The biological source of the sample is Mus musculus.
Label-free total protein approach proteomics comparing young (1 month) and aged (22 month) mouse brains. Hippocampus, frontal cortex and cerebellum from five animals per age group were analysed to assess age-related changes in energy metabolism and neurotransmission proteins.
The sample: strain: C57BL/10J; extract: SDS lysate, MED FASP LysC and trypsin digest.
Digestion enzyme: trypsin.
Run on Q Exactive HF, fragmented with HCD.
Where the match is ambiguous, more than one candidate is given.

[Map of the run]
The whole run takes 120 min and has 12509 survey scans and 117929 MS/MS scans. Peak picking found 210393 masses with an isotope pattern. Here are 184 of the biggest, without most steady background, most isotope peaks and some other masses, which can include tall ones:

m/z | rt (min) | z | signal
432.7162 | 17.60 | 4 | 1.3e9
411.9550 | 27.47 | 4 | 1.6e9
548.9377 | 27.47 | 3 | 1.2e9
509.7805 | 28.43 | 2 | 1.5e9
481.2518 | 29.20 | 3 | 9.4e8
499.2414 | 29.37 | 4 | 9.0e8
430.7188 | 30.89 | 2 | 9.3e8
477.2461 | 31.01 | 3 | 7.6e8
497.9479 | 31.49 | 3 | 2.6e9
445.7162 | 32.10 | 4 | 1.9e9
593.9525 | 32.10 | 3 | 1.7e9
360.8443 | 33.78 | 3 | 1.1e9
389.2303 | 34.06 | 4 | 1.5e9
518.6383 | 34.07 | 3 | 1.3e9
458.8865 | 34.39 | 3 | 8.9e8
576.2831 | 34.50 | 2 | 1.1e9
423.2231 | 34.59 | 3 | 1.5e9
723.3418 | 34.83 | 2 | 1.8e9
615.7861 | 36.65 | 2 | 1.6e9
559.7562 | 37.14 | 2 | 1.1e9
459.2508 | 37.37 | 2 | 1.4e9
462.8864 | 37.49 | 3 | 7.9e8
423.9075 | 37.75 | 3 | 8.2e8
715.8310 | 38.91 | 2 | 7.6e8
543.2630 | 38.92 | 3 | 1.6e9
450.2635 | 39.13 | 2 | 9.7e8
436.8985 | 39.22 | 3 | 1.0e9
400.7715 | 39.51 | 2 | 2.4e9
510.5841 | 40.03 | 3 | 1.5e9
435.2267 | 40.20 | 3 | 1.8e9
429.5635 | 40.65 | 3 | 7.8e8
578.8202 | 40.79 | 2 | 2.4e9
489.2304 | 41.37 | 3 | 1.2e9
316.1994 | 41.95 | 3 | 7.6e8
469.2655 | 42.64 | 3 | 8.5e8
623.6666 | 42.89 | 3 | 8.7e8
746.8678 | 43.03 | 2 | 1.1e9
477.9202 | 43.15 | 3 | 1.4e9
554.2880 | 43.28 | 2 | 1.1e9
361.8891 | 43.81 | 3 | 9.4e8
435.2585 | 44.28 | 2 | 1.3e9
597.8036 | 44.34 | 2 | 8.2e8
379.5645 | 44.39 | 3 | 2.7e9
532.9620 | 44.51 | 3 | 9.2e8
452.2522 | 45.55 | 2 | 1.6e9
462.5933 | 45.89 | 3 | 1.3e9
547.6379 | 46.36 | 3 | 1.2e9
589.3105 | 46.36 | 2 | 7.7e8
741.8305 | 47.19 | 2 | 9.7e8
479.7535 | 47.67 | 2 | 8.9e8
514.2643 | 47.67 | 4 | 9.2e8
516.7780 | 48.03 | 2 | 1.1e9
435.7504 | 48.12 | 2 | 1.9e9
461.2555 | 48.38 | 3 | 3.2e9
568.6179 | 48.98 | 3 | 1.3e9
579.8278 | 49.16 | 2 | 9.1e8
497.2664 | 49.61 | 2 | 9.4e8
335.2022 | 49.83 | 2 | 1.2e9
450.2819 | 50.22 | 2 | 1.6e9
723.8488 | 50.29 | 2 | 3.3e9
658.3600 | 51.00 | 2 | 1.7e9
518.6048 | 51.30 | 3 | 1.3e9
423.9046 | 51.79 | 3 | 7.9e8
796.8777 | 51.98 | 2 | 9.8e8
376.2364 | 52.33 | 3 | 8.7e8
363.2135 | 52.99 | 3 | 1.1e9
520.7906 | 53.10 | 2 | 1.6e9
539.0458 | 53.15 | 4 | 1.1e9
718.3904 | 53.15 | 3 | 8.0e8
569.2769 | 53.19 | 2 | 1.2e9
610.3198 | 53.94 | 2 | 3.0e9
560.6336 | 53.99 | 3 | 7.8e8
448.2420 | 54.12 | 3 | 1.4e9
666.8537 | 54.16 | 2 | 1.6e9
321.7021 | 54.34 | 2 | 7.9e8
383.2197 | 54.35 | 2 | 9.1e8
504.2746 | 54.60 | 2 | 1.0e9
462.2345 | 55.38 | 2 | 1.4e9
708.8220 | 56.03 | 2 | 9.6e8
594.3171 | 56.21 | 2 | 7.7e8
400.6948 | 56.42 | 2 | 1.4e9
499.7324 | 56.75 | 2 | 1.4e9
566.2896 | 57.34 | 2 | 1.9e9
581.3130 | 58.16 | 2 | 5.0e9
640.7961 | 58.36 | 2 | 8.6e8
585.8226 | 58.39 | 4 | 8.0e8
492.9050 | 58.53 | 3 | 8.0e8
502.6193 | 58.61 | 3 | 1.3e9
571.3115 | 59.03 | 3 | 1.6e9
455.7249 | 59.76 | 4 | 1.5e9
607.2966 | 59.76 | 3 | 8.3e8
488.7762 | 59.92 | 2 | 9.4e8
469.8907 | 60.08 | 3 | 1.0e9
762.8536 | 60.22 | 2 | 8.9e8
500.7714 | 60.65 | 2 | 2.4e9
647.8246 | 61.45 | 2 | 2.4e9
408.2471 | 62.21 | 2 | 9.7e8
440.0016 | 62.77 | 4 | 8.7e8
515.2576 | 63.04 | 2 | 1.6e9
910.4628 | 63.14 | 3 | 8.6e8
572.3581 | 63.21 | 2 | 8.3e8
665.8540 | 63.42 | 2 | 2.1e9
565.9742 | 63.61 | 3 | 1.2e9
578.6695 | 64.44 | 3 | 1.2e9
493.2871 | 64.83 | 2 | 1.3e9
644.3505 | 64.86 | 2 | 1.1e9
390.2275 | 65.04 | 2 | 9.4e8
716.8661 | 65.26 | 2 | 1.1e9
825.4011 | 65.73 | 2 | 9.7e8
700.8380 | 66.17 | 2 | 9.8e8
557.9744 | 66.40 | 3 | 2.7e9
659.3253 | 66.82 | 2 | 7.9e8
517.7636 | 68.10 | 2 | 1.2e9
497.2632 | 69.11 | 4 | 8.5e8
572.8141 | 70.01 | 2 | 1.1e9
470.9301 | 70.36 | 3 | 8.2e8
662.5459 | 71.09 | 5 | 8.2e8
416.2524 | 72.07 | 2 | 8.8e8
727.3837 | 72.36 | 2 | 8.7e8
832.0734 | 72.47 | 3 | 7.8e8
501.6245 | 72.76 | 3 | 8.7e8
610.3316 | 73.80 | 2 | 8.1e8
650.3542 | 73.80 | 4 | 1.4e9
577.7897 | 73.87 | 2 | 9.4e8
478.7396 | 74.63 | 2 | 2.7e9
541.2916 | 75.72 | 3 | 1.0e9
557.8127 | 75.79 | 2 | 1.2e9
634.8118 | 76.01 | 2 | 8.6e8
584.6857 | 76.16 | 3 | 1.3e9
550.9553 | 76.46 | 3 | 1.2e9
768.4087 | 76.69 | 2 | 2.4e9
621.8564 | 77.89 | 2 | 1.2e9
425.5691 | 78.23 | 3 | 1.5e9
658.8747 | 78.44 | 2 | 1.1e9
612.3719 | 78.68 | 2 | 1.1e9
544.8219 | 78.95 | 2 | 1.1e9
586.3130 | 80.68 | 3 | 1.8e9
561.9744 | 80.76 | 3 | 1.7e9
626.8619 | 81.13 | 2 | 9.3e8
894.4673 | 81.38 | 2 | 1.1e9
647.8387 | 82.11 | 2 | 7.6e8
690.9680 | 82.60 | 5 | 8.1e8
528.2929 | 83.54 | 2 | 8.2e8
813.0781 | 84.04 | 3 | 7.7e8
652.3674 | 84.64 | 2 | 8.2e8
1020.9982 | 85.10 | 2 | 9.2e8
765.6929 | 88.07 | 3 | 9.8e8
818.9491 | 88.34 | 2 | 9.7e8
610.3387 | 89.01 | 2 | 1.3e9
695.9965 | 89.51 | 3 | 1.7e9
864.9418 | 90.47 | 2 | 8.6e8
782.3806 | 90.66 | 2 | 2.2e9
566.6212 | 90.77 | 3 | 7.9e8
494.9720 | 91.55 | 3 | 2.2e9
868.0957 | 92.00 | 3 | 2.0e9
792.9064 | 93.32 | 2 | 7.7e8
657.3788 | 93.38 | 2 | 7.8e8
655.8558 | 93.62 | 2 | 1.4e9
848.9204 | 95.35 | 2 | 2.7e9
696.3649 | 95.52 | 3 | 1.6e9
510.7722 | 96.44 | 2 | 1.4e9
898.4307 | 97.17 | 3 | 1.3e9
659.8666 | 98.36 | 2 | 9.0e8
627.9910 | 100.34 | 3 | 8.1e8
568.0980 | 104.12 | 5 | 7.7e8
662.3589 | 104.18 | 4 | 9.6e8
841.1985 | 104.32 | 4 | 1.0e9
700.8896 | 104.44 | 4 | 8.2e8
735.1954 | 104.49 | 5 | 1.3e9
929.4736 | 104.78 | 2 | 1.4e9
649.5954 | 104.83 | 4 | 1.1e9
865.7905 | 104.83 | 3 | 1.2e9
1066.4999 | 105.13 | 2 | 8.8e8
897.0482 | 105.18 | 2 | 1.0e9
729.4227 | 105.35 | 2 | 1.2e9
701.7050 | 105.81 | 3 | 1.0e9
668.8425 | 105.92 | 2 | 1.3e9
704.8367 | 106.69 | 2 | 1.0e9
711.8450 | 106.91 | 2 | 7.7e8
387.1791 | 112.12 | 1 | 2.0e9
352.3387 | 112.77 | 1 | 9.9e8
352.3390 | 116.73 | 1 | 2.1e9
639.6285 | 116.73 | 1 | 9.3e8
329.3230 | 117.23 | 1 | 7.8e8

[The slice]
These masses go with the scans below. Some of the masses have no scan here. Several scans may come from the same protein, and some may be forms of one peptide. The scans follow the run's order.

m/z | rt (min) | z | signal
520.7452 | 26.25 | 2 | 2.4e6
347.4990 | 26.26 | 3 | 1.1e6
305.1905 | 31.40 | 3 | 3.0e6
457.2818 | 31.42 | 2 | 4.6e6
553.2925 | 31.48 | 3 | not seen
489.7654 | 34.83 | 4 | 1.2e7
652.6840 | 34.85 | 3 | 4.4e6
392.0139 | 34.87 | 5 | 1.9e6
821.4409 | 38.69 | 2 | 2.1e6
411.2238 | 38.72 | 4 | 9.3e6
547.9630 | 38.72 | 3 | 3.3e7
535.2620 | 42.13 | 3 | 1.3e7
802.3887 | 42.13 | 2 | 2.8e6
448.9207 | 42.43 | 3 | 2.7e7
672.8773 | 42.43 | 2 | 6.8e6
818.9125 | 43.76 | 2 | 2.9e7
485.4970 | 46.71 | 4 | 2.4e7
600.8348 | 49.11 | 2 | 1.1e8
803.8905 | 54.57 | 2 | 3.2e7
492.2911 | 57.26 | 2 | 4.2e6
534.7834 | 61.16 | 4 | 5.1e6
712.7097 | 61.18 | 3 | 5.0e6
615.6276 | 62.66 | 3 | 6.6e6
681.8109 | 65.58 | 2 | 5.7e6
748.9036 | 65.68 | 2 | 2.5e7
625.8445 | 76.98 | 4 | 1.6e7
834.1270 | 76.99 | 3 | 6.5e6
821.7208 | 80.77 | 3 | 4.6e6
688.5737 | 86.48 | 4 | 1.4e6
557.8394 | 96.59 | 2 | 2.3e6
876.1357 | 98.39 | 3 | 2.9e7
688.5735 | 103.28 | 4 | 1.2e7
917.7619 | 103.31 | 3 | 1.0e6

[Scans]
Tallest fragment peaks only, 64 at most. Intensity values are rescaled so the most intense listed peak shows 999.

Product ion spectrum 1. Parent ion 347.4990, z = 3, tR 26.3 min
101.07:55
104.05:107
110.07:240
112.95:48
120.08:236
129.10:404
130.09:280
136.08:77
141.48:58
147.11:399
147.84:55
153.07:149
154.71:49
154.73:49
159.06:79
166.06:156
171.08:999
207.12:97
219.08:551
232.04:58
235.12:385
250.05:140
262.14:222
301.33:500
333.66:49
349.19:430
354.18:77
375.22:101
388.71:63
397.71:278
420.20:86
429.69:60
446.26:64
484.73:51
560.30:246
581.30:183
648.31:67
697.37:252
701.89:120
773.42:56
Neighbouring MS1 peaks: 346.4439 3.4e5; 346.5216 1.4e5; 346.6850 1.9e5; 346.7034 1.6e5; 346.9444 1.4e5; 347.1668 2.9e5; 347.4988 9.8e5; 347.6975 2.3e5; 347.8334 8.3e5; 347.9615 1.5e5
Putative peptide: DMPHNALDK
Probability: 0.99
Source protein: Protein-tyrosine kinase 2-beta (Ptk2b, Q9QVP9)
Fragment assignments:
m/z 147.11: y1
m/z 262.14: y2
m/z 375.22: y3
m/z 446.26: y4
m/z 560.30: y5
m/z 697.37: y6
m/z 349.19: y6++
m/z 397.71: y7++
m/z 129.10: y1-H2O
m/z 130.09: y1-NH3
m/z 388.71: y7-H2O++
m/z 219.08: a2
m/z 207.12: int(PH-CO)
m/z 235.12: int(PH)
m/z 420.20: int(PHNA)
m/z 648.31: int(PHNALD)
m/z 104.05: immonium M
m/z 110.07: immonium H

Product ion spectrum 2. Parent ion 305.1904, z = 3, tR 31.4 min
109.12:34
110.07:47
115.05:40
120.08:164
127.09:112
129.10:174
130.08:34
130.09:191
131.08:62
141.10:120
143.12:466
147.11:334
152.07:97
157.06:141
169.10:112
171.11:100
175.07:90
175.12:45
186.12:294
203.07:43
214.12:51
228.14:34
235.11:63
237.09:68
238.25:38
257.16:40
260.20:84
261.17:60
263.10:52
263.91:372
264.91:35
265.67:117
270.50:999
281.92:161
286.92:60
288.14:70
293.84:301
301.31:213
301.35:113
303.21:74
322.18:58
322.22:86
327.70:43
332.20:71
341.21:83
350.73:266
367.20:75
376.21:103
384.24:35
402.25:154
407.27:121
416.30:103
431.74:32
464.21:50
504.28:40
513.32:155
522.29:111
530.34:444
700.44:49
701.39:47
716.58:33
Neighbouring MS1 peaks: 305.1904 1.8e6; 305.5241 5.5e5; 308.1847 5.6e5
Putative peptide: NVGLNLRK
Probability: 0.99
Source protein: Protein-tyrosine kinase 2-beta (Ptk2b, Q9QVP9)
Fragment assignments:
m/z 147.11: y1
m/z 303.21: y2
m/z 416.30: y3
m/z 530.34: y4
m/z 265.67: y4++
m/z 322.22: y5++
m/z 700.44: y6
m/z 350.73: y6++
m/z 214.12: b2
m/z 384.24: b7++
m/z 129.10: y1-H2O
m/z 130.09: y1-NH3
m/z 513.32: y4-NH3
m/z 257.16: y4-NH3++
m/z 367.20: b4-NH3
m/z 186.12: a2

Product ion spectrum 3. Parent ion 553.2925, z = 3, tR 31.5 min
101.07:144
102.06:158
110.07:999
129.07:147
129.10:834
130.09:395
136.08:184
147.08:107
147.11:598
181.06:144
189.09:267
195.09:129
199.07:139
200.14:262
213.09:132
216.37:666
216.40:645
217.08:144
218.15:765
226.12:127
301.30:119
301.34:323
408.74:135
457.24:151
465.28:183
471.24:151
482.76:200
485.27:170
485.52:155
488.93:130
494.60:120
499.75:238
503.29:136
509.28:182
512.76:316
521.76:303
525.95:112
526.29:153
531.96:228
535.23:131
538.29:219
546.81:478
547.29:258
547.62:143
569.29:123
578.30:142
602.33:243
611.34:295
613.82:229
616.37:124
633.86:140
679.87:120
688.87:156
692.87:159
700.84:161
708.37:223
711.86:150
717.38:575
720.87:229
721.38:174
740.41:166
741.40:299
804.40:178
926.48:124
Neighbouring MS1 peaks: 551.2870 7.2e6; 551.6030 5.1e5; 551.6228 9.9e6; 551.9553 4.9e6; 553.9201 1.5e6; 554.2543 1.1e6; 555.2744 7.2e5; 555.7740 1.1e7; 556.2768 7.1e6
Putative peptide: RQM[+15.9949]LTASHTLAVDAK
Probability: 0.99
Source protein: Protein-tyrosine kinase 2-beta (Ptk2b, Q9QVP9)
Fragment assignments:
m/z 147.11: y1
m/z 218.15: y2
m/z 503.29: y5
m/z 616.37: y6
m/z 717.38: b6
m/z 804.40: b7
m/z 471.24: b8++
m/z 521.76: b9++
m/z 578.30: b10++
m/z 613.82: b11++
m/z 720.87: b13++
m/z 129.10: y1-H2O
m/z 130.09: y1-NH3
m/z 200.14: y2-H2O
m/z 485.27: y5-H2O
m/z 740.41: b7-CH4SO
m/z 512.76: b9-H2O++
m/z 569.29: b10-H2O++
m/z 711.86: b13-H2O++
m/z 531.96: prec-CH4SO+++
m/z 547.29: prec-H2O+++
m/z 547.62: prec-NH3+++
m/z 101.07: immonium Q
m/z 110.07: immonium H

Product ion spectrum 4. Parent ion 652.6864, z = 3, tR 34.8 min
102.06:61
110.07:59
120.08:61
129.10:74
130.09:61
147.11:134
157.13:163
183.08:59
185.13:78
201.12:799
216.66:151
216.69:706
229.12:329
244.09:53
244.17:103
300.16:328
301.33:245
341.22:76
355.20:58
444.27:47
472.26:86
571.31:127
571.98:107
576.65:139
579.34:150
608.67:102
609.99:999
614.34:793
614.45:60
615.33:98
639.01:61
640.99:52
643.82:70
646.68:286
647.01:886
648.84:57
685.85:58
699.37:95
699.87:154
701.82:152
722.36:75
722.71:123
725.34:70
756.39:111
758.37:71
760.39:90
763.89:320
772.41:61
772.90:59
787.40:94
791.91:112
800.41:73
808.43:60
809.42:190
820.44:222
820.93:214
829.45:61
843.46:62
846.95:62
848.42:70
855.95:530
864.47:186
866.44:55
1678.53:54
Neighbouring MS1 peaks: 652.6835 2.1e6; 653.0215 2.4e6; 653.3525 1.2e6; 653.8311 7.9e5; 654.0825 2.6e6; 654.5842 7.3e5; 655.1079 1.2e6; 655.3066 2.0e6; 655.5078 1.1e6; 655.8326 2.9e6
Putative peptide: DIAIEQERNARYRPPK
Probability: 0.99
Source protein: Protein-tyrosine kinase 2-beta (Ptk2b, Q9QVP9)
Fragment assignments:
m/z 147.11: y1
m/z 244.17: y2
m/z 341.22: y3
m/z 444.27: y7++
m/z 579.34: y9++
m/z 772.41: y12++
m/z 864.47: y14++
m/z 576.65: y14+++
m/z 614.34: y15+++
m/z 229.12: b2
m/z 300.16: b3
m/z 648.84: b11++
m/z 808.43: b13++
m/z 129.10: y1-H2O
m/z 130.09: y1-NH3
m/z 699.37: y11-NH3++
m/z 763.89: y12-NH3++
m/z 820.44: y13-NH3++
m/z 855.95: y14-NH3++
m/z 848.42: b14-NH3++
m/z 201.12: a2
m/z 646.68: prec-H2O+++
m/z 647.01: prec-NH3+++
m/z 157.13: int(IA-CO)
m/z 185.13: int(IA)
m/z 102.06: immonium E

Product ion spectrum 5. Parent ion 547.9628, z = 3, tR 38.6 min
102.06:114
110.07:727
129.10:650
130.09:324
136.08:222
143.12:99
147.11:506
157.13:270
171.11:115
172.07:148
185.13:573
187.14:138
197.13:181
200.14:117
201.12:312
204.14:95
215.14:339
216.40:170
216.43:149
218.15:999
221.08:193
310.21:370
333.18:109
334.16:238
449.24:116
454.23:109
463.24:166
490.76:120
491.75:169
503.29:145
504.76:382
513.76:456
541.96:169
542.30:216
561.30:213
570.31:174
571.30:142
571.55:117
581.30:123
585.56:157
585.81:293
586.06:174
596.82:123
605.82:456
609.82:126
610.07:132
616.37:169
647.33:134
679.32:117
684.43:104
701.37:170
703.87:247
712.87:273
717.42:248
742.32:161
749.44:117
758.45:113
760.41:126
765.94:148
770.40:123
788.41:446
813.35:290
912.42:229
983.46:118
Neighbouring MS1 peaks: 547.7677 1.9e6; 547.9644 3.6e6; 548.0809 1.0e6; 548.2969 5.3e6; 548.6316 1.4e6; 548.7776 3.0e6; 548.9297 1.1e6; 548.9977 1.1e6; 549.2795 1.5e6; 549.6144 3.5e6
Relative to scan 3, this peptide measures about 15.99 Da lighter. The peaks in common include that scan's y1, y2, y5 and y6. Moved by the same mass, divided by the ion's charge: scan 3's b6 to 701.37, b7 to 788.41, b8++ to 463.24, b9++ to 513.76, b10++ to 570.31.
Putative peptide: RQMLTASHTLAVDAK
Probability: 0.99
Source protein: Protein-tyrosine kinase 2-beta (Ptk2b, Q9QVP9)
Fragment assignments:
m/z 147.11: y1
m/z 218.15: y2
m/z 333.18: y3
m/z 503.29: y5
m/z 616.37: y6
m/z 717.42: y7
m/z 701.37: b6
m/z 788.41: b7
m/z 463.24: b8++
m/z 513.76: b9++
m/z 570.31: b10++
m/z 605.82: b11++
m/z 712.87: b13++
m/z 129.10: y1-H2O
m/z 130.09: y1-NH3
m/z 200.14: y2-H2O
m/z 201.12: y2-NH3
m/z 770.40: b7-H2O
m/z 454.23: b8-H2O++
m/z 504.76: b9-H2O++
m/z 561.30: b10-H2O++
m/z 596.82: b11-H2O++
m/z 703.87: b13-H2O++
m/z 760.41: a7
m/z 541.96: prec-H2O+++
m/z 542.30: prec-NH3+++
m/z 143.12: int(AV-CO)
m/z 157.13: int(LA-CO)
m/z 171.11: int(AV)
m/z 185.13: int(LA)
m/z 187.14: int(LT-CO)
m/z 197.13: int(LT-H2O)
m/z 215.14: int(LT)
m/z 110.07: immonium H

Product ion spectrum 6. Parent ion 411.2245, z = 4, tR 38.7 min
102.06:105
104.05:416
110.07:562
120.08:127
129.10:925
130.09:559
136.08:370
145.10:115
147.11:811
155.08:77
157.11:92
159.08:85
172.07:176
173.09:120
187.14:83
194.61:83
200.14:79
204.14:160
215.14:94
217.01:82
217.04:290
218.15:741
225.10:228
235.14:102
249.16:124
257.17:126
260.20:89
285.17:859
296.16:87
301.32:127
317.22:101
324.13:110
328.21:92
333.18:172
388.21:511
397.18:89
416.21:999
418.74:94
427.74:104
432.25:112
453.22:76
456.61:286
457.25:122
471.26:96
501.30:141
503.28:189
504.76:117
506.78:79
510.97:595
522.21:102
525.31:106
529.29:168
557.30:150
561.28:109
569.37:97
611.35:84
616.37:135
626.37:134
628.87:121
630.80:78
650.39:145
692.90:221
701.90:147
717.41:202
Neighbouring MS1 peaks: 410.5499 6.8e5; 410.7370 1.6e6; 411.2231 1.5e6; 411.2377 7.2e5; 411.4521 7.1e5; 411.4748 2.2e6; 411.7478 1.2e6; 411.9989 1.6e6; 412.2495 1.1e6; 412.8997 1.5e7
Same neutral mass as scan 5, at another charge and at about the same time. The peaks in common include that scan's y1, y2, y3, y5, y6 and y7.
Putative peptide: RQMLTASHTLAVDAK
Probability: 0.99
Source protein: Protein-tyrosine kinase 2-beta (Ptk2b, Q9QVP9)
Fragment assignments:
m/z 147.11: y1
m/z 218.15: y2
m/z 333.18: y3
m/z 432.25: y4
m/z 503.28: y5
m/z 616.37: y6
m/z 717.41: y7
m/z 427.74: y8++
m/z 471.26: y9++
m/z 506.78: y10++
m/z 557.30: y11++
m/z 285.17: b2
m/z 416.21: b3
m/z 529.29: b4
m/z 129.10: y1-H2O
m/z 130.09: y1-NH3
m/z 200.14: y2-H2O
m/z 418.74: y8-H2O++
m/z 504.76: b9-H2O++
m/z 257.17: a2
m/z 388.21: a3
m/z 501.30: a4
m/z 145.10: int(TA-CO)
m/z 155.08: int(TA-H2O)
m/z 159.08: int(AS)
m/z 173.09: int(TA)
m/z 187.14: int(LT-CO)
m/z 215.14: int(LT)
m/z 225.10: int(SH)
m/z 397.18: int(TASH)
m/z 104.05: immonium M
m/z 110.07: immonium H

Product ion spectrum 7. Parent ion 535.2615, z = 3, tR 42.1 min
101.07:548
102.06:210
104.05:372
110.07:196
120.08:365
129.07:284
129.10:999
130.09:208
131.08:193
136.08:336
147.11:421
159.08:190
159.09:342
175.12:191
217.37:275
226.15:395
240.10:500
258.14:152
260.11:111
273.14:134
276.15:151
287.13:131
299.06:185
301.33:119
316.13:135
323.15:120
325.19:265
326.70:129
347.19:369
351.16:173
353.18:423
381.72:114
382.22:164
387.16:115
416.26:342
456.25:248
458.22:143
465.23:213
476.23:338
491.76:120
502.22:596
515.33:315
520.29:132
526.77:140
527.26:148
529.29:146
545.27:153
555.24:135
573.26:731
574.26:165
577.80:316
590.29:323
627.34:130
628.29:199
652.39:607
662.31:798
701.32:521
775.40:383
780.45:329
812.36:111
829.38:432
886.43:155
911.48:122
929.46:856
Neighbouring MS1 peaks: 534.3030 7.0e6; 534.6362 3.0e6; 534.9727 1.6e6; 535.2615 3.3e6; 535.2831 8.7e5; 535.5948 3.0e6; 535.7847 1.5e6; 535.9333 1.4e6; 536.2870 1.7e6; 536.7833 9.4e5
Putative peptide: SREEAQQLWEAEK
Probability: 0.99
Source protein: Protein-tyrosine kinase 2-beta (Ptk2b, Q9QVP9)
Fragment assignments:
m/z 147.11: y1
m/z 276.15: y2
m/z 347.19: y3
m/z 476.23: y4
m/z 662.31: y5
m/z 775.40: y6
m/z 502.22: b4
m/z 573.26: b5
m/z 287.13: b5++
m/z 701.32: b6
m/z 351.16: b6++
m/z 829.38: b7
m/z 129.10: y1-H2O
m/z 130.09: y1-NH3
m/z 258.14: y2-H2O
m/z 458.22: y4-H2O
m/z 323.15: y5-NH3++
m/z 886.43: y7-NH3
m/z 812.36: b7-NH3
m/z 545.27: a5
m/z 387.16: int(WEA)
m/z 101.07: immonium Q
m/z 102.06: immonium E
m/z 159.09: immonium W

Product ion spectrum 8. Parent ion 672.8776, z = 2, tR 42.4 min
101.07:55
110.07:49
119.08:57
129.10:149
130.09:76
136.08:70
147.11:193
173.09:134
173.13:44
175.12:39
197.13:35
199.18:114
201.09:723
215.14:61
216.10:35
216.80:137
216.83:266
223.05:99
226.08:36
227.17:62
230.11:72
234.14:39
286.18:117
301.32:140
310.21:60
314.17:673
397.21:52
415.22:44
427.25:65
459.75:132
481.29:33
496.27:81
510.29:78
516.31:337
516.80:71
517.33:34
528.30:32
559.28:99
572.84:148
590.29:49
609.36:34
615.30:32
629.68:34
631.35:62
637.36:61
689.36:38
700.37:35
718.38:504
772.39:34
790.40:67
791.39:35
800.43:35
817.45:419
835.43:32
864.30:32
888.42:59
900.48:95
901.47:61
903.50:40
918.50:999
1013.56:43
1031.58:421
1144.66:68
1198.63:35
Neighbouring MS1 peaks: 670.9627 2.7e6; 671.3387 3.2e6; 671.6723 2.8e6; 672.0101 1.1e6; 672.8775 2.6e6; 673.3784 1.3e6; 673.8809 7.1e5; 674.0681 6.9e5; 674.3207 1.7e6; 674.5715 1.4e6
Putative peptide: AEIITVSDGRGVK
Probability: 0.99
Source protein: Vacuolar protein-sorting-associated protein 25 (Vps25, Q9CQ80)
Fragment assignments:
m/z 147.11: y1
m/z 631.35: y6
m/z 718.38: y7
m/z 817.45: y8
m/z 918.50: y9
m/z 459.75: y9++
m/z 1031.58: y10
m/z 1144.66: y11
m/z 572.84: y11++
m/z 637.36: y12++
m/z 201.09: b2
m/z 314.17: b3
m/z 427.25: b4
m/z 528.30: b5
m/z 1198.63: b12
m/z 129.10: y1-H2O
m/z 130.09: y1-NH3
m/z 700.37: y7-H2O
m/z 800.43: y8-NH3
m/z 900.48: y9-H2O
m/z 901.47: y9-NH3
m/z 510.29: b5-H2O
m/z 609.36: b6-H2O
m/z 173.09: a2
m/z 286.18: a3
m/z 197.13: int(IT-H2O)
m/z 199.18: int(II-CO)
m/z 215.14: int(IT)
m/z 227.17: int(II)

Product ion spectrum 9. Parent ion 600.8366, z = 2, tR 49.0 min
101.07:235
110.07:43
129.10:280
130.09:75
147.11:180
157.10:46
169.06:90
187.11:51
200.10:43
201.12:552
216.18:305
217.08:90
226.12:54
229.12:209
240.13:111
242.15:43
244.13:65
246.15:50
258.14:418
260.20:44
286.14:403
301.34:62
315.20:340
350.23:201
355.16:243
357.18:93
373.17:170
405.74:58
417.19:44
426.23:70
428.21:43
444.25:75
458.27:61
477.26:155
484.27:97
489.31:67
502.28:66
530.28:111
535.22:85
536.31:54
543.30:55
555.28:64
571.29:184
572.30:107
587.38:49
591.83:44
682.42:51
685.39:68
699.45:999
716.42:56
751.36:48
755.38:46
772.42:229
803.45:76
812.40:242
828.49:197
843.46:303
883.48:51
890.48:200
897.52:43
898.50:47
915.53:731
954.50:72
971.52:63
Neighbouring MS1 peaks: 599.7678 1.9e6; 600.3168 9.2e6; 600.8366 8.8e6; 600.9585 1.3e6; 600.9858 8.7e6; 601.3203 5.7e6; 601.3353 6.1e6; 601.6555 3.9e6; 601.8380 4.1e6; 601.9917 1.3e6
Putative peptide: [+42.0106]-SGVSEPLSRVK
Probability: 0.90
Source protein: Protein-tyrosine kinase 2-beta (Ptk2b, Q9QVP9)
Fragment assignments:
m/z 147.11: y1
m/z 489.31: y4
m/z 699.45: y6
m/z 350.23: y6++
m/z 828.49: y7
m/z 915.53: y8
m/z 458.27: y8++
m/z 536.31: y10++
m/z 286.14: b3
m/z 373.17: b4
m/z 129.10: y1-H2O
m/z 130.09: y1-NH3
m/z 682.42: y6-NH3
m/z 405.74: y7-H2O++
m/z 897.52: y8-H2O
m/z 898.50: y8-NH3
m/z 169.06: b2-H2O
m/z 355.16: b4-H2O
m/z 258.14: a3
m/z 591.83: prec-H2O++
m/z 157.10: int(GV)
m/z 187.11: int(VS)
m/z 201.12: int(LS)
m/z 217.08: int(SE)
m/z 226.12: int(GVS-H2O)
m/z 244.13: int(GVS)

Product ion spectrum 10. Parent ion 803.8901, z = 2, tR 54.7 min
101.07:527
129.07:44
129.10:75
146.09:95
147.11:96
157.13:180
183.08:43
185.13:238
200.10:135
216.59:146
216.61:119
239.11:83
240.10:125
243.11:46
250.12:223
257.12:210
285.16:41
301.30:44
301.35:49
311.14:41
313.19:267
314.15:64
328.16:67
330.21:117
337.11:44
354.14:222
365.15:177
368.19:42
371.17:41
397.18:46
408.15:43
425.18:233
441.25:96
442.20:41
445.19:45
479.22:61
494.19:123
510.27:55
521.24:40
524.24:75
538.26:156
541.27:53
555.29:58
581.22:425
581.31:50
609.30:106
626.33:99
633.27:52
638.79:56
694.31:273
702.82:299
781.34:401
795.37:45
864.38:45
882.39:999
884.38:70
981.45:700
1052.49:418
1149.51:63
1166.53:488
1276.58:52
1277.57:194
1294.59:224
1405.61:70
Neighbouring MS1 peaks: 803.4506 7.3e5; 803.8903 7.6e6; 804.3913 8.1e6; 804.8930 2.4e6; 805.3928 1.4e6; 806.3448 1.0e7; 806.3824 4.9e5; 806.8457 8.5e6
Putative peptide: LAQQNAVTSLSEDCK
Probability: 0.99
Source protein: Protein-tyrosine kinase 2-beta (Ptk2b, Q9QVP9)
Fragment assignments:
m/z 147.11: y1
m/z 250.12: y2
m/z 365.15: y3
m/z 494.19: y4
m/z 581.22: y5
m/z 694.31: y6
m/z 781.34: y7
m/z 882.39: y8
m/z 981.45: y9
m/z 1052.49: y10
m/z 1166.53: y11
m/z 1294.59: y12
m/z 185.13: b2
m/z 313.19: b3
m/z 441.25: b4
m/z 555.29: b5
m/z 626.33: b6
m/z 129.10: y1-H2O
m/z 864.38: y8-H2O
m/z 1149.51: y11-NH3
m/z 1276.58: y12-H2O
m/z 1277.57: y12-NH3
m/z 638.79: y12-H2O++
m/z 702.82: y13-H2O++
m/z 538.26: b5-NH3
m/z 609.30: b6-NH3
m/z 157.13: a2
m/z 200.10: int(AQ)
m/z 243.11: int(QN)
m/z 257.12: int(QQ)
m/z 285.16: int(NAV)
m/z 314.15: int(QNA)
m/z 328.16: int(AQQ)
m/z 371.17: int(QQN)
m/z 442.20: int(AQQN)
m/z 445.19: int(LSED)
m/z 101.07: immonium Q

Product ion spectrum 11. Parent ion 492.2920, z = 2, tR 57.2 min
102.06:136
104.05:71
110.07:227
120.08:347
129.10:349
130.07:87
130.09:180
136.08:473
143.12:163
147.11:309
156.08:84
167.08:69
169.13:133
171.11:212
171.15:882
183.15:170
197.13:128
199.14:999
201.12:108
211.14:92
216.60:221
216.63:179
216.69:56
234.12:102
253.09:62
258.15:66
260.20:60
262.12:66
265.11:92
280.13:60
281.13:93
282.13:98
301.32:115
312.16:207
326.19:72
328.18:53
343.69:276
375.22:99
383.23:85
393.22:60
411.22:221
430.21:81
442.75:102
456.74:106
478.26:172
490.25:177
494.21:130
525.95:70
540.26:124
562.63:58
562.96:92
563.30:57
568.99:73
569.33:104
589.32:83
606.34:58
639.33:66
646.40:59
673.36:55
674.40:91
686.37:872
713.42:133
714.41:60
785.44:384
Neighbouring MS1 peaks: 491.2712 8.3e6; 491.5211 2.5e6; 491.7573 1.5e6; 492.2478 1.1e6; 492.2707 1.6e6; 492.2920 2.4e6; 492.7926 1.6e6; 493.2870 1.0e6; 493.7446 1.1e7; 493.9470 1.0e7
Putative peptide: VVVPVDVEK
Probability: 0.99
Source protein: Protein-tyrosine kinase 2-beta (Ptk2b, Q9QVP9)
Fragment assignments:
m/z 147.11: y1
m/z 375.22: y3
m/z 490.25: y4
m/z 589.32: y5
m/z 686.37: y6
m/z 343.69: y6++
m/z 785.44: y7
m/z 393.22: y7++
m/z 199.14: b2
m/z 129.10: y1-H2O
m/z 130.09: y1-NH3
m/z 258.15: y2-H2O
m/z 171.15: a2
m/z 169.13: int(VP-CO)
m/z 197.13: int(VP)
m/z 312.16: int(PVD)
m/z 411.22: int(VPVD)
m/z 540.26: int(PVDVE)
m/z 102.06: immonium E

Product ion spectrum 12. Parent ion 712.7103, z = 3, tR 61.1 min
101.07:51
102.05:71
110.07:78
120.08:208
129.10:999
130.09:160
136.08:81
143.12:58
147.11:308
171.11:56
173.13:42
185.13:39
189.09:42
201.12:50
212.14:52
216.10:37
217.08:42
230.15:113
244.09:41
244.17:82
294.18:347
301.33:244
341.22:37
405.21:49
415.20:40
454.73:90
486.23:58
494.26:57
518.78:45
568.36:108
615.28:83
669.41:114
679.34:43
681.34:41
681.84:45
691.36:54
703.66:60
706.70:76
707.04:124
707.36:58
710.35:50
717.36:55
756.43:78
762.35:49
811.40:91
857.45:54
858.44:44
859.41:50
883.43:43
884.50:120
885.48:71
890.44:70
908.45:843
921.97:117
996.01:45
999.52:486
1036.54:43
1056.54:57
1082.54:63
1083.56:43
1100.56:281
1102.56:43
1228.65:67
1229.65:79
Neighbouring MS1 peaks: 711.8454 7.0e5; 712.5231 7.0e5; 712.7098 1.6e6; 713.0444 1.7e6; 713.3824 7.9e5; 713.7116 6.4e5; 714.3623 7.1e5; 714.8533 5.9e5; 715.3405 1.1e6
Putative peptide: GIRQLTSQDTKPTCLAEFK
Probability: 0.99
Source protein: Protein-tyrosine kinase 2-beta (Ptk2b, Q9QVP9)
Fragment assignments:
m/z 147.11: y1
m/z 294.18: y2
m/z 494.26: y4
m/z 710.35: y6
m/z 811.40: y7
m/z 908.45: y8
m/z 454.73: y8++
m/z 1036.54: y9
m/z 518.78: y9++
m/z 171.11: b2
m/z 568.36: b5
m/z 669.41: b6
m/z 756.43: b7
m/z 884.50: b8
m/z 999.52: b9
m/z 1100.56: b10
m/z 1228.65: b11
m/z 857.45: b16++
m/z 921.97: b17++
m/z 129.10: y1-H2O
m/z 130.09: y1-NH3
m/z 405.21: y3-H2O
m/z 890.44: y8-H2O
m/z 681.84: y12-H2O++
m/z 1082.54: b10-H2O
m/z 1083.56: b10-NH3
m/z 143.12: a2
m/z 706.70: prec-H2O+++
m/z 707.04: prec-NH3+++
m/z 185.13: int(LA)
m/z 189.09: int(TS)
m/z 212.14: int(TK-H2O)
m/z 216.10: int(SQ)
m/z 217.08: int(DT)
m/z 230.15: int(TK)
m/z 244.09: int(QD)
m/z 415.20: int(PTCL)
m/z 615.28: int(PTCLAE)
m/z 101.07: immonium Q
m/z 102.05: immonium E
m/z 120.08: immonium F
m/z 1229.65: b11 isotope

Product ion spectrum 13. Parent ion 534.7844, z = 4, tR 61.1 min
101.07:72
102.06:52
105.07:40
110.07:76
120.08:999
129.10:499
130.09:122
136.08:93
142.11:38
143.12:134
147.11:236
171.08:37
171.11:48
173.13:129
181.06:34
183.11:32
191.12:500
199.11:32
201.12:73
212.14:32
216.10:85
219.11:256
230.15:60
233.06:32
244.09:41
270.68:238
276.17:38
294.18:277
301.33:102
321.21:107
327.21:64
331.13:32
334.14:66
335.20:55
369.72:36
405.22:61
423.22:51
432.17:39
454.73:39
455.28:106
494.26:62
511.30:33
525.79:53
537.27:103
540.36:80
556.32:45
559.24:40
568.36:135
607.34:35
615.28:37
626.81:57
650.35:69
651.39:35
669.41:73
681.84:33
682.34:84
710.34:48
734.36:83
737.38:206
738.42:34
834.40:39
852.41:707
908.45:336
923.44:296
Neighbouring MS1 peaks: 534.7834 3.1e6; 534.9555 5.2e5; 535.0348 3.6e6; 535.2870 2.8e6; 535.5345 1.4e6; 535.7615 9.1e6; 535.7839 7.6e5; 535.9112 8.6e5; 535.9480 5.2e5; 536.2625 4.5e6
Same neutral mass as scan 12, in a different charge state and at about the same time. The peaks in common include scan 12's b2, b5, b6, y1, y2, y4, y8 and y8++.
Putative peptide: GIRQLTSQDTKPTCLAEFK
Probability: 0.99
Source protein: Protein-tyrosine kinase 2-beta (Ptk2b, Q9QVP9)
Fragment assignments:
m/z 147.11: y1
m/z 294.18: y2
m/z 494.26: y4
m/z 607.34: y5
m/z 908.45: y8
m/z 454.73: y8++
m/z 626.81: y11++
m/z 734.36: y13++
m/z 171.11: b2
m/z 327.21: b3
m/z 568.36: b5
m/z 669.41: b6
m/z 335.20: b6++
m/z 129.10: y1-H2O
m/z 130.09: y1-NH3
m/z 405.22: y3-H2O
m/z 681.84: y12-H2O++
m/z 682.34: y12-NH3++
m/z 276.17: b5-NH3++
m/z 651.39: b6-H2O
m/z 738.42: b7-H2O
m/z 369.72: b7-H2O++
m/z 143.12: a2
m/z 540.36: a5
m/z 199.11: int(PT)
m/z 212.14: int(TK-H2O)
m/z 216.10: int(SQ)
m/z 230.15: int(TK)
m/z 244.09: int(QD)
m/z 331.13: int(SQD)
m/z 432.17: int(TSQD)
m/z 615.28: int(PTCLAE)
m/z 101.07: immonium Q
m/z 102.06: immonium E
m/z 120.08: immonium F
Probable co-eluting peptide: FADSLNEFK/2 at m/z 535.76, with b2 219.11, b3 334.14, y4 537.27, y5 650.35, y6 737.38, y7 852.41, y8 923.44

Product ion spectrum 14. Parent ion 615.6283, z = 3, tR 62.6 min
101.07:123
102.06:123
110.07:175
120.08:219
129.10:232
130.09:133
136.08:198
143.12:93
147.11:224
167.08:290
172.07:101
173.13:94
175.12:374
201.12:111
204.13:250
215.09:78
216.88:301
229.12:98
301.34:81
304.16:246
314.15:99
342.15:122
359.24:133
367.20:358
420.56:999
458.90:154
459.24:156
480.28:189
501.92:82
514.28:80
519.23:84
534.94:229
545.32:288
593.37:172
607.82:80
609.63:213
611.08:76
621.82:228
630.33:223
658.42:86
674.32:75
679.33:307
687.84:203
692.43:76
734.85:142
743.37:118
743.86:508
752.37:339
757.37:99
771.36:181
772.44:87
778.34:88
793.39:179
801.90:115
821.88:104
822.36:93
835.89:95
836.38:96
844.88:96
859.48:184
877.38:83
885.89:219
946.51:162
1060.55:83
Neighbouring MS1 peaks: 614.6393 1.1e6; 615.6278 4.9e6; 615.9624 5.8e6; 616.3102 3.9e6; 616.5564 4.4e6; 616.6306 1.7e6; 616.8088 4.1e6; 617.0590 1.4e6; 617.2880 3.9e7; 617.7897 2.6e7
Putative peptide: [-17.0265]-QMVEDSQWLRREER
Probability: 0.90
Source protein: Protein-tyrosine kinase 2-beta (Ptk2b, Q9QVP9)
Fragment assignments:
m/z 175.12: y1
m/z 304.16: y2
m/z 630.33: y9++
m/z 687.84: y10++
m/z 752.37: y11++
m/z 501.92: y11+++
m/z 801.90: y12++
m/z 534.94: y12+++
m/z 342.15: b3
m/z 771.36: b12++
m/z 835.89: b13++
m/z 514.28: y7-NH3++
m/z 621.82: y9-NH3++
m/z 679.33: y10-NH3++
m/z 743.37: y11-H2O++
m/z 743.86: y11-NH3++
m/z 793.39: y12-NH3++
m/z 215.09: a2
m/z 314.15: a3
m/z 609.63: prec-H2O+++
m/z 101.07: immonium Q
m/z 102.06: immonium E
Probable co-eluting peptide: VANHMDGFQRHFDSQVIIYGK/4 at m/z 616.31, with y1 147.11, y2 204.13, y3 367.20, y4 480.28, y5 593.37, y6 692.43

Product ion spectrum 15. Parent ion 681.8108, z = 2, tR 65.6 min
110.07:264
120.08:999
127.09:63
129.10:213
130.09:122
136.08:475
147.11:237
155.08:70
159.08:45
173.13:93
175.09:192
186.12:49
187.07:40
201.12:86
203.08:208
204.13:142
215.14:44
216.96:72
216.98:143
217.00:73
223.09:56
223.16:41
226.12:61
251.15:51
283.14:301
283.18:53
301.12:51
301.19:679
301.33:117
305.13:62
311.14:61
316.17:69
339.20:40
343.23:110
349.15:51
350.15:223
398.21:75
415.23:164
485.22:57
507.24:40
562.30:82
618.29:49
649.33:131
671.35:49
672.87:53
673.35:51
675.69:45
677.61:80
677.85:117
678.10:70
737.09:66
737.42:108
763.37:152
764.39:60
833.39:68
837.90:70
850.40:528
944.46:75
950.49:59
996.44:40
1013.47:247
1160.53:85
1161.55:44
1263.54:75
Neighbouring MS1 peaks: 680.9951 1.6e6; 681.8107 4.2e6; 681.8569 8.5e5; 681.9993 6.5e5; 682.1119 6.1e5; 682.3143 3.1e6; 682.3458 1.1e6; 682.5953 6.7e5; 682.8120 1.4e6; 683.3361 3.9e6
Putative peptide: VCFYSNSFNPGK
Probability: 0.99
Source protein: Protein-tyrosine kinase 2-beta (Ptk2b, Q9QVP9)
Fragment assignments:
m/z 147.11: y1
m/z 204.13: y2
m/z 301.19: y3
m/z 415.23: y4
m/z 562.30: y5
m/z 649.33: y6
m/z 763.37: y7
m/z 850.40: y8
m/z 1013.47: y9
m/z 507.24: y9++
m/z 1160.53: y10
m/z 1263.54: y11
m/z 203.08: b2
m/z 350.15: b3
m/z 129.10: y1-H2O
m/z 130.09: y1-NH3
m/z 186.12: y2-H2O
m/z 283.18: y3-H2O
m/z 316.17: y6-H2O++
m/z 996.44: y9-NH3
m/z 175.09: a2
m/z 127.09: int(PG-CO)
m/z 155.08: int(PG)
m/z 283.14: int(FY-CO)
m/z 311.14: int(FY)
m/z 349.15: int(NSF)
m/z 120.08: immonium F
m/z 136.08: immonium Y

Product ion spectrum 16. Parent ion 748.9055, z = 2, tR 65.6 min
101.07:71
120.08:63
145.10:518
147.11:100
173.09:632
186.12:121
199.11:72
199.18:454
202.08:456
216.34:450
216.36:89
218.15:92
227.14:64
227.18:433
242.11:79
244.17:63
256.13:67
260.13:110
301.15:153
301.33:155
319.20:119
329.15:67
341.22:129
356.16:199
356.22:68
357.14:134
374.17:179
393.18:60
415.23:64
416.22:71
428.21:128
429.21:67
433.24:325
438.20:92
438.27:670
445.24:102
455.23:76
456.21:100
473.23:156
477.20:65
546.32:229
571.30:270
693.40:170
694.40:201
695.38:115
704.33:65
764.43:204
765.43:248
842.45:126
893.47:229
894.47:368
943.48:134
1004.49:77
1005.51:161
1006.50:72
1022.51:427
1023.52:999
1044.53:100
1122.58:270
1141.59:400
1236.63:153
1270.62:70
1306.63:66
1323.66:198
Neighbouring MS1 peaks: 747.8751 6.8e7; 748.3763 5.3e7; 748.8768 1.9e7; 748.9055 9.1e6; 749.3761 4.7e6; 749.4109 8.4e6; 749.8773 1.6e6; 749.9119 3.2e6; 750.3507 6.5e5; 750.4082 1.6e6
Putative peptide: ILEPTTFQEPPPK
Probability: 0.99
Source protein: Protein-tyrosine kinase 2-beta (Ptk2b, Q9QVP9)
Fragment assignments:
m/z 147.11: y1
m/z 244.17: y2
m/z 341.22: y3
m/z 438.27: y4
m/z 695.38: y6
m/z 842.45: y7
m/z 943.48: y8
m/z 1044.53: y9
m/z 1141.59: y10
m/z 571.30: y10++
m/z 1270.62: y11
m/z 227.18: b2
m/z 356.22: b3
m/z 227.14: y2-NH3
m/z 1236.63: b11-NH3
m/z 199.18: a2
m/z 704.33: int(PTTFQE)
m/z 101.07: immonium Q
m/z 120.08: immonium F

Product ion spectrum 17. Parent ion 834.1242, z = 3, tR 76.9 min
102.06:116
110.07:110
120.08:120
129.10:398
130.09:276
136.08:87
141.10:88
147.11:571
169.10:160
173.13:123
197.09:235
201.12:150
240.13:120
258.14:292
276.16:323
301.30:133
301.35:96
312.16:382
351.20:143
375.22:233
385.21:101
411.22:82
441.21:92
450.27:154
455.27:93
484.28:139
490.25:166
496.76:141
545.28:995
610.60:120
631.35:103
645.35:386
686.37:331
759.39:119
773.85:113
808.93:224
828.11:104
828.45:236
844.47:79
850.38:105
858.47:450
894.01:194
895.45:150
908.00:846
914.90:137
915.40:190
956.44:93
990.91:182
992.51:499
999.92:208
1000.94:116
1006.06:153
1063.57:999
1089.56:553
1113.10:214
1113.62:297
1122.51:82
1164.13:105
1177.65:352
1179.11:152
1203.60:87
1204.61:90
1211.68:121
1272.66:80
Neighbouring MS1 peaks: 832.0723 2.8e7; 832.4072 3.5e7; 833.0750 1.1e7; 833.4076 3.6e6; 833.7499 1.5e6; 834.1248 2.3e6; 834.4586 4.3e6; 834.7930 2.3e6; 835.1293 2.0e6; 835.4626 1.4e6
Against scan 11, the neutral mass is about 1516.78 Da heavier. Recurring here: that scan's y1, y3, y4 and y6.
Putative peptide: VGTLRRPEGPPEPMVVVPVDVEK
Probability: 0.99
Source protein: Protein-tyrosine kinase 2-beta (Ptk2b, Q9QVP9)
Fragment assignments:
m/z 147.11: y1
m/z 276.16: y2
m/z 375.22: y3
m/z 490.25: y4
m/z 686.37: y6
m/z 1211.68: y11
m/z 258.14: b3
m/z 455.27: b8++
m/z 645.35: b12++
m/z 759.39: b14++
m/z 808.93: b15++
m/z 858.47: b16++
m/z 908.00: b17++
m/z 1006.06: b19++
m/z 1063.57: b20++
m/z 1113.10: b21++
m/z 130.09: y1-NH3
m/z 1164.13: y21-NH3++
m/z 240.13: b3-H2O
m/z 1272.66: b12-NH3
m/z 129.10: a2
m/z 828.45: prec-NH3+++
m/z 312.16: int(PVD)
m/z 411.22: int(VPVD)
m/z 102.06: immonium E

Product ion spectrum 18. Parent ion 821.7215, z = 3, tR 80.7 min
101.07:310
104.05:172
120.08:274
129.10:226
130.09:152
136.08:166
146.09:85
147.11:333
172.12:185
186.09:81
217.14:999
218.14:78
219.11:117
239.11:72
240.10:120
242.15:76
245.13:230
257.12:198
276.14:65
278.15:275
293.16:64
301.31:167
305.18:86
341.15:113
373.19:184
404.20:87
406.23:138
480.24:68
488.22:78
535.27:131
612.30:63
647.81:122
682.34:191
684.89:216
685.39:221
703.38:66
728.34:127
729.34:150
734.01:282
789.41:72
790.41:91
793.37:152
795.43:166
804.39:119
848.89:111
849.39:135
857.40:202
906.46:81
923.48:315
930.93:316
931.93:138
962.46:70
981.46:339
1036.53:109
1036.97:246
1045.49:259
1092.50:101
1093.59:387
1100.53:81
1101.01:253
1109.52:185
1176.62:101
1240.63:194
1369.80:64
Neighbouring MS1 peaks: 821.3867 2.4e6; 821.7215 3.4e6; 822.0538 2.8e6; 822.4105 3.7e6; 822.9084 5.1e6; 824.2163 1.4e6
Putative peptide: MIQQTFQQYASLREEECVMK via the M+1 peak
Probability: 0.99
Source protein: Protein-tyrosine kinase 2-beta (Ptk2b, Q9QVP9)
Fragment assignments:
m/z 147.11: y1
m/z 278.15: y2
m/z 480.24: y4
m/z 612.30: y10++
m/z 647.81: y11++
m/z 729.34: y12++
m/z 793.37: y13++
m/z 857.40: y14++
m/z 930.93: y15++
m/z 981.46: y16++
m/z 1045.49: y17++
m/z 1109.52: y18++
m/z 245.13: b2
m/z 373.19: b3
m/z 129.10: y1-H2O
m/z 130.09: y1-NH3
m/z 848.89: y14-NH3++
m/z 1036.97: y17-NH3++
m/z 1101.01: y18-NH3++
m/z 789.41: b13-H2O++
m/z 217.14: a2
m/z 242.15: int(IQ)
m/z 257.12: int(QQ)
m/z 276.14: int(FQ)
m/z 404.20: int(FQQ)
m/z 101.07: immonium Q
m/z 104.05: immonium M
m/z 120.08: immonium F
m/z 136.08: immonium Y
m/z 849.39: y14-NH3++ isotope

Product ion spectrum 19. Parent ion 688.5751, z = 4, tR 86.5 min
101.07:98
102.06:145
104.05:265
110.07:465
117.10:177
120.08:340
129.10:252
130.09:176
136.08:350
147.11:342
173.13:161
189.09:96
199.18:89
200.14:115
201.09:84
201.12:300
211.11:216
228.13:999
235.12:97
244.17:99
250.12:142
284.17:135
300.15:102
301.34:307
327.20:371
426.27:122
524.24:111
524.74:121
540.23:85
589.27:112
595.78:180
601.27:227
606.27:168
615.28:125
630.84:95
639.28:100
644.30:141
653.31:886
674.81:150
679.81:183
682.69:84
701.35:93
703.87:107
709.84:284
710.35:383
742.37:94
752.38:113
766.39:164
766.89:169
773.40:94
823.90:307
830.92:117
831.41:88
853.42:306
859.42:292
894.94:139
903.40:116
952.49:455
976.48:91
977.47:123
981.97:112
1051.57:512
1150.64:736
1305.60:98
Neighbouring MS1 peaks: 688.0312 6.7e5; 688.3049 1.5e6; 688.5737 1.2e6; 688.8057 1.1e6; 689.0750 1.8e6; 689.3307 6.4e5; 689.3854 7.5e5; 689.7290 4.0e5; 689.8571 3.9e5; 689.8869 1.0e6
Putative peptide: TSSLAEAENMADLIDGYCRLQGEHK
Probability: 0.99
Source protein: Protein-tyrosine kinase 2-beta (Ptk2b, Q9QVP9)
Fragment assignments:
m/z 147.11: y1
m/z 284.17: y2
m/z 595.78: y10++
m/z 1305.60: y11
m/z 653.31: y11++
m/z 709.84: y12++
m/z 766.39: y13++
m/z 823.90: y14++
m/z 859.42: y15++
m/z 981.97: y17++
m/z 189.09: b2
m/z 589.27: b6
m/z 903.40: b9
m/z 129.10: y1-H2O
m/z 130.09: y1-NH3
m/z 644.30: y11-H2O++
m/z 300.15: int(ADL)
m/z 101.07: immonium Q
m/z 102.06: immonium E
m/z 104.05: immonium M
m/z 110.07: immonium H
m/z 136.08: immonium Y
m/z 710.35: y12++ isotope
m/z 766.89: y13++ isotope
Probable co-eluting peptide: VQVVVTVLDYDK/2 at m/z 689.39, with b2 228.13, b3 327.20, b4 426.27, y4 540.23, y6 752.38, y7 853.42, y8 952.49, y9 1051.57, y10 1150.64

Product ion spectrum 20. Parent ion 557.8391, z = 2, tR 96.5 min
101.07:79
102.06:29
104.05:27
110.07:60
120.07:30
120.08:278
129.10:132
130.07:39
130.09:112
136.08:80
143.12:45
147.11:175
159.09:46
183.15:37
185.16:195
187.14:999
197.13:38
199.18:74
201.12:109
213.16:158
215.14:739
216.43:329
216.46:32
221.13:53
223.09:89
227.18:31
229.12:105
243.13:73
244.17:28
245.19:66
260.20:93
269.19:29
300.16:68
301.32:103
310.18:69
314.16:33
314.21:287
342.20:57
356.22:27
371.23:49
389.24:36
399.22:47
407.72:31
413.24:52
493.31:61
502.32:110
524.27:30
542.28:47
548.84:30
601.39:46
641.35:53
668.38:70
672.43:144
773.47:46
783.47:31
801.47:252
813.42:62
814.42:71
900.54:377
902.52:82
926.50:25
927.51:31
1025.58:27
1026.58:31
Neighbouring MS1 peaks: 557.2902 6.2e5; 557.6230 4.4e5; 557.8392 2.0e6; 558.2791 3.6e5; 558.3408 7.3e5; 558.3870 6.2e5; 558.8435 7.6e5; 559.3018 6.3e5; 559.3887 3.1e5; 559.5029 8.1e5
Putative peptide: TLVEAVLELK
Probability: 0.99
Source protein: Protein-tyrosine kinase 2-beta (Ptk2b, Q9QVP9)
Fragment assignments:
m/z 147.11: y1
m/z 260.20: y2
m/z 389.24: y3
m/z 502.32: y4
m/z 601.39: y5
m/z 672.43: y6
m/z 801.47: y7
m/z 900.54: y8
m/z 215.14: b2
m/z 314.21: b3
m/z 129.10: y1-H2O
m/z 130.09: y1-NH3
m/z 371.23: y3-H2O
m/z 197.13: b2-H2O
m/z 187.14: a2
m/z 185.16: int(LV-CO)
m/z 201.12: int(VE-CO)
m/z 213.16: int(LV)
m/z 229.12: int(VE)
m/z 243.13: int(LE)
m/z 300.16: int(VEA)
m/z 342.20: int(LVE)
m/z 356.22: int(LEL)
m/z 399.22: int(VEAV)
m/z 413.24: int(LVEA)
m/z 102.06: immonium E

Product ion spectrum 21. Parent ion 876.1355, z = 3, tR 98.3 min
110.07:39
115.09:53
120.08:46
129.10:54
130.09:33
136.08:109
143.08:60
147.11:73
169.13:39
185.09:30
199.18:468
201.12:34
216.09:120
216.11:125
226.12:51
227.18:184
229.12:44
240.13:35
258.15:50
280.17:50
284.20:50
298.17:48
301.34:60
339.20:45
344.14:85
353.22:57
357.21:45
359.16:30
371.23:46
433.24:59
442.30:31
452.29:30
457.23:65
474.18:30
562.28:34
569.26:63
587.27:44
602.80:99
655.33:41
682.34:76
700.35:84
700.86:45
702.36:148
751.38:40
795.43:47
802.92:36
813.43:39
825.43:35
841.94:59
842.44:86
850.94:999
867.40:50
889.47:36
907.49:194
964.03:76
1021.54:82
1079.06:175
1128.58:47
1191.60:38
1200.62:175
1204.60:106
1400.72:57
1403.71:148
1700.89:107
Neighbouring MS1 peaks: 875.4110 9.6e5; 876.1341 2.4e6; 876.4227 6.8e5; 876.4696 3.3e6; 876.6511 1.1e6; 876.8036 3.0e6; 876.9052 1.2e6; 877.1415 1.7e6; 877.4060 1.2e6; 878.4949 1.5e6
Putative peptide: LIGSVDDLLPSLPASSRTEIEGTQK
Probability: 0.99
Source protein: Protein-tyrosine kinase 2-beta (Ptk2b, Q9QVP9)
Fragment assignments:
m/z 147.11: y1
m/z 433.24: y4
m/z 562.28: y5
m/z 1403.71: y13
m/z 702.36: y13++
m/z 1700.89: y16
m/z 850.94: y16++
m/z 907.49: y17++
m/z 964.03: y18++
m/z 1021.54: y19++
m/z 1079.06: y20++
m/z 1128.58: y21++
m/z 1200.62: y23++
m/z 227.18: b2
m/z 284.20: b3
m/z 371.23: b4
m/z 700.35: b7
m/z 813.43: b8
m/z 129.10: y1-H2O
m/z 130.09: y1-NH3
m/z 258.15: y2-NH3
m/z 841.94: y16-H2O++
m/z 842.44: y16-NH3++
m/z 1191.60: y23-H2O++
m/z 353.22: b4-H2O
m/z 452.29: b5-H2O
m/z 682.34: b7-H2O
m/z 795.43: b8-H2O
m/z 199.18: a2
m/z 185.09: int(PS)
m/z 201.12: int(SL)
m/z 229.12: int(DL)
m/z 280.17: int(LPS-H2O)
m/z 298.17: int(LPS)
m/z 344.14: int(DDL)
m/z 357.21: int(IGSV)
m/z 359.16: int(GSVD)
m/z 457.23: int(DDLL)

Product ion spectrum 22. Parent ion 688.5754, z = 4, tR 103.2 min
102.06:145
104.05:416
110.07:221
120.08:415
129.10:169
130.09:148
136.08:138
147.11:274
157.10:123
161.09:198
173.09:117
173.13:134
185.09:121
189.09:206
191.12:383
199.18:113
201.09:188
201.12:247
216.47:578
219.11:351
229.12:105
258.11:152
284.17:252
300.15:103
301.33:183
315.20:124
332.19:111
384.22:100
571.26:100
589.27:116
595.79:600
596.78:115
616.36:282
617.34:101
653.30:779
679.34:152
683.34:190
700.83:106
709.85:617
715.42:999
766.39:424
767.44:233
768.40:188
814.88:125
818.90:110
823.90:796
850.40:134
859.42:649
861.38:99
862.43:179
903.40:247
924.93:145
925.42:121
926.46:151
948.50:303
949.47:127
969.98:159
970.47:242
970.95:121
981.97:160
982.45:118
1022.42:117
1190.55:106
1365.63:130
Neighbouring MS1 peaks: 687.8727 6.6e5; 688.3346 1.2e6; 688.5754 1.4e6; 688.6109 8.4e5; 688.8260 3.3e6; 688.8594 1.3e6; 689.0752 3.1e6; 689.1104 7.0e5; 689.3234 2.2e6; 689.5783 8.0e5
Same precursor as scan 19, but 17 min later. Shared peaks include that scan's y2, y10++, y11++, y12++, y13++, y14++, y15++ and y17++.
Putative peptide: TSSLAEAENMADLIDGYCRLQGEHK
Probability: 0.99
Source protein: Protein-tyrosine kinase 2-beta (Ptk2b, Q9QVP9)
Fragment assignments:
m/z 147.11: y1
m/z 284.17: y2
m/z 595.79: y10++
m/z 653.30: y11++
m/z 709.85: y12++
m/z 766.39: y13++
m/z 823.90: y14++
m/z 859.42: y15++
m/z 924.93: y16++
m/z 981.97: y17++
m/z 189.09: b2
m/z 903.40: b9
m/z 129.10: y1-H2O
m/z 130.09: y1-NH3
m/z 258.11: b3-H2O
m/z 161.09: a2
m/z 173.09: int(AE-CO)
m/z 173.13: int(SL-CO)
m/z 201.09: int(AE)
m/z 201.12: int(SL)
m/z 229.12: int(DL)
m/z 300.15: int(ADL)
m/z 102.06: immonium E
m/z 104.05: immonium M
m/z 110.07: immonium H
m/z 136.08: immonium Y

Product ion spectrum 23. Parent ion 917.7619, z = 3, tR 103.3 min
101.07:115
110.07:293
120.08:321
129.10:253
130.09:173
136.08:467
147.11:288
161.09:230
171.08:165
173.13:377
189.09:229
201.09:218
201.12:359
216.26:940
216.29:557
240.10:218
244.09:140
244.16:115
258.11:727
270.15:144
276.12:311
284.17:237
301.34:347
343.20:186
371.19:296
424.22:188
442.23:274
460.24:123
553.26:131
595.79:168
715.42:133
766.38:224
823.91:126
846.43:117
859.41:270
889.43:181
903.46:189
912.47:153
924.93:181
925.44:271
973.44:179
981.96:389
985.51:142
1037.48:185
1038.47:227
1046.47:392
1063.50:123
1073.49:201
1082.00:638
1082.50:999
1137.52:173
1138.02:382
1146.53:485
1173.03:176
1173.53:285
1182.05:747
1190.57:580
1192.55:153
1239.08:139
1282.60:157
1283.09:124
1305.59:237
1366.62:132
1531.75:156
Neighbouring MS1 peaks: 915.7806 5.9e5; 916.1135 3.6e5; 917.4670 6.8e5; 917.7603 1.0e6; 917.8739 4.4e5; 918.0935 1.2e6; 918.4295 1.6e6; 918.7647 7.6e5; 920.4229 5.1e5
Same neutral mass as scan 19, at another charge, but 17 min later. Shared peaks include scan 19's y1, y2, y10++, y11, y13++, y14++, y15++ and y17++.
Putative peptide: TSSLAEAENMADLIDGYCRLQGEHK
Probability: 0.99
Source protein: Protein-tyrosine kinase 2-beta (Ptk2b, Q9QVP9)
Fragment assignments:
m/z 147.11: y1
m/z 284.17: y2
m/z 1190.57: y10
m/z 595.79: y10++
m/z 1305.59: y11
m/z 1531.75: y13
m/z 766.38: y13++
m/z 823.91: y14++
m/z 859.41: y15++
m/z 924.93: y16++
m/z 981.96: y17++
m/z 1046.47: y18++
m/z 1082.00: y19++
m/z 1146.53: y20++
m/z 1182.05: y21++
m/z 189.09: b2
m/z 276.12: b3
m/z 460.24: b5
m/z 129.10: y1-H2O
m/z 130.09: y1-NH3
m/z 1173.53: y10-NH3
m/z 973.44: y17-NH3++
m/z 1037.48: y18-H2O++
m/z 1073.49: y19-NH3++
m/z 1137.52: y20-H2O++
m/z 1138.02: y20-NH3++
m/z 1173.03: y21-H2O++
m/z 171.08: b2-H2O
m/z 258.11: b3-H2O
m/z 371.19: b4-H2O
m/z 442.23: b5-H2O
m/z 161.09: a2
m/z 173.13: int(SL-CO)
m/z 201.09: int(AE)
m/z 201.12: int(SL)
m/z 244.09: int(EN)
m/z 101.07: immonium Q
m/z 110.07: immonium H
m/z 136.08: immonium Y
m/z 925.44: y16++ isotope
m/z 1082.50: y19++ isotope

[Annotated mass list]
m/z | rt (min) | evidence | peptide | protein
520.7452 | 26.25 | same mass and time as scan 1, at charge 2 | DMPHNALDK | Ptk2b
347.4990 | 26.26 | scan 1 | DMPHNALDK | Ptk2b
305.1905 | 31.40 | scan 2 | NVGLNLRK | Ptk2b
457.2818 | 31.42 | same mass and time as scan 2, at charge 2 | NVGLNLRK | Ptk2b
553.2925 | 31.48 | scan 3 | RQM[+15.9949]LTASHTLAVDAK | Ptk2b
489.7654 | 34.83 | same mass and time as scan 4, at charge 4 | DIAIEQERNARYRPPK | Ptk2b
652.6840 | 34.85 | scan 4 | DIAIEQERNARYRPPK | Ptk2b
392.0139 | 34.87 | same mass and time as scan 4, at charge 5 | DIAIEQERNARYRPPK | Ptk2b
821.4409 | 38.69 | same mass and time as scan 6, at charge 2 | RQMLTASHTLAVDAK | Ptk2b
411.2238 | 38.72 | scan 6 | RQMLTASHTLAVDAK | Ptk2b
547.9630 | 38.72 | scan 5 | RQMLTASHTLAVDAK | Ptk2b
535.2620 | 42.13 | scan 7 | SREEAQQLWEAEK | Ptk2b
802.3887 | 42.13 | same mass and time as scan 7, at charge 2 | SREEAQQLWEAEK | Ptk2b
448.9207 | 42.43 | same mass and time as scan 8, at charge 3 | AEIITVSDGRGVK | Vps25
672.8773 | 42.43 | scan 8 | AEIITVSDGRGVK | Vps25
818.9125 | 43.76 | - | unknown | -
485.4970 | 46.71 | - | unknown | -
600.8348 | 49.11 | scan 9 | [+42.0106]-SGVSEPLSRVK | Ptk2b
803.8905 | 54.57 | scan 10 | LAQQNAVTSLSEDCK | Ptk2b
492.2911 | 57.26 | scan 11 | VVVPVDVEK | Ptk2b
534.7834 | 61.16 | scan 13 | GIRQLTSQDTKPTCLAEFK | Ptk2b
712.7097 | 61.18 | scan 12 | GIRQLTSQDTKPTCLAEFK | Ptk2b
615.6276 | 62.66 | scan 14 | [-17.0265]-QMVEDSQWLRREER | Ptk2b
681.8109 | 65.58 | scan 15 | VCFYSNSFNPGK | Ptk2b
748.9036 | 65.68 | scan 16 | ILEPTTFQEPPPK | Ptk2b
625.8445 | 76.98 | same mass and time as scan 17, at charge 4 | VGTLRRPEGPPEPMVVVPVDVEK | Ptk2b
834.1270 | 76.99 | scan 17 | VGTLRRPEGPPEPMVVVPVDVEK | Ptk2b
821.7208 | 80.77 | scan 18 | MIQQTFQQYASLREEECVMK via the M+1 peak | Ptk2b
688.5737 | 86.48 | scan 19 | TSSLAEAENMADLIDGYCRLQGEHK | Ptk2b
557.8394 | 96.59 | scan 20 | TLVEAVLELK | Ptk2b
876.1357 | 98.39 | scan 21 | LIGSVDDLLPSLPASSRTEIEGTQK | Ptk2b
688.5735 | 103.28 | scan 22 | TSSLAEAENMADLIDGYCRLQGEHK | Ptk2b
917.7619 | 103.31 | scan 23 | TSSLAEAENMADLIDGYCRLQGEHK | Ptk2b

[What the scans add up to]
- Scans 1, 2, 3, 4, 5, 6, 7, 9, 10, 11, 12, 13, 14, 15, 16, 17, 18, 19, 20, 21, 22 and 23: 17 peptides of Protein-tyrosine kinase 2-beta (Ptk2b, Q9QVP9). These scans cover residues 2-35, 43-54, 189-197, 230-249, 285-303, 335-359, 688-716, 789-801, 814-827, 886-895, 912-944 and 959-988 of its 1009 residues.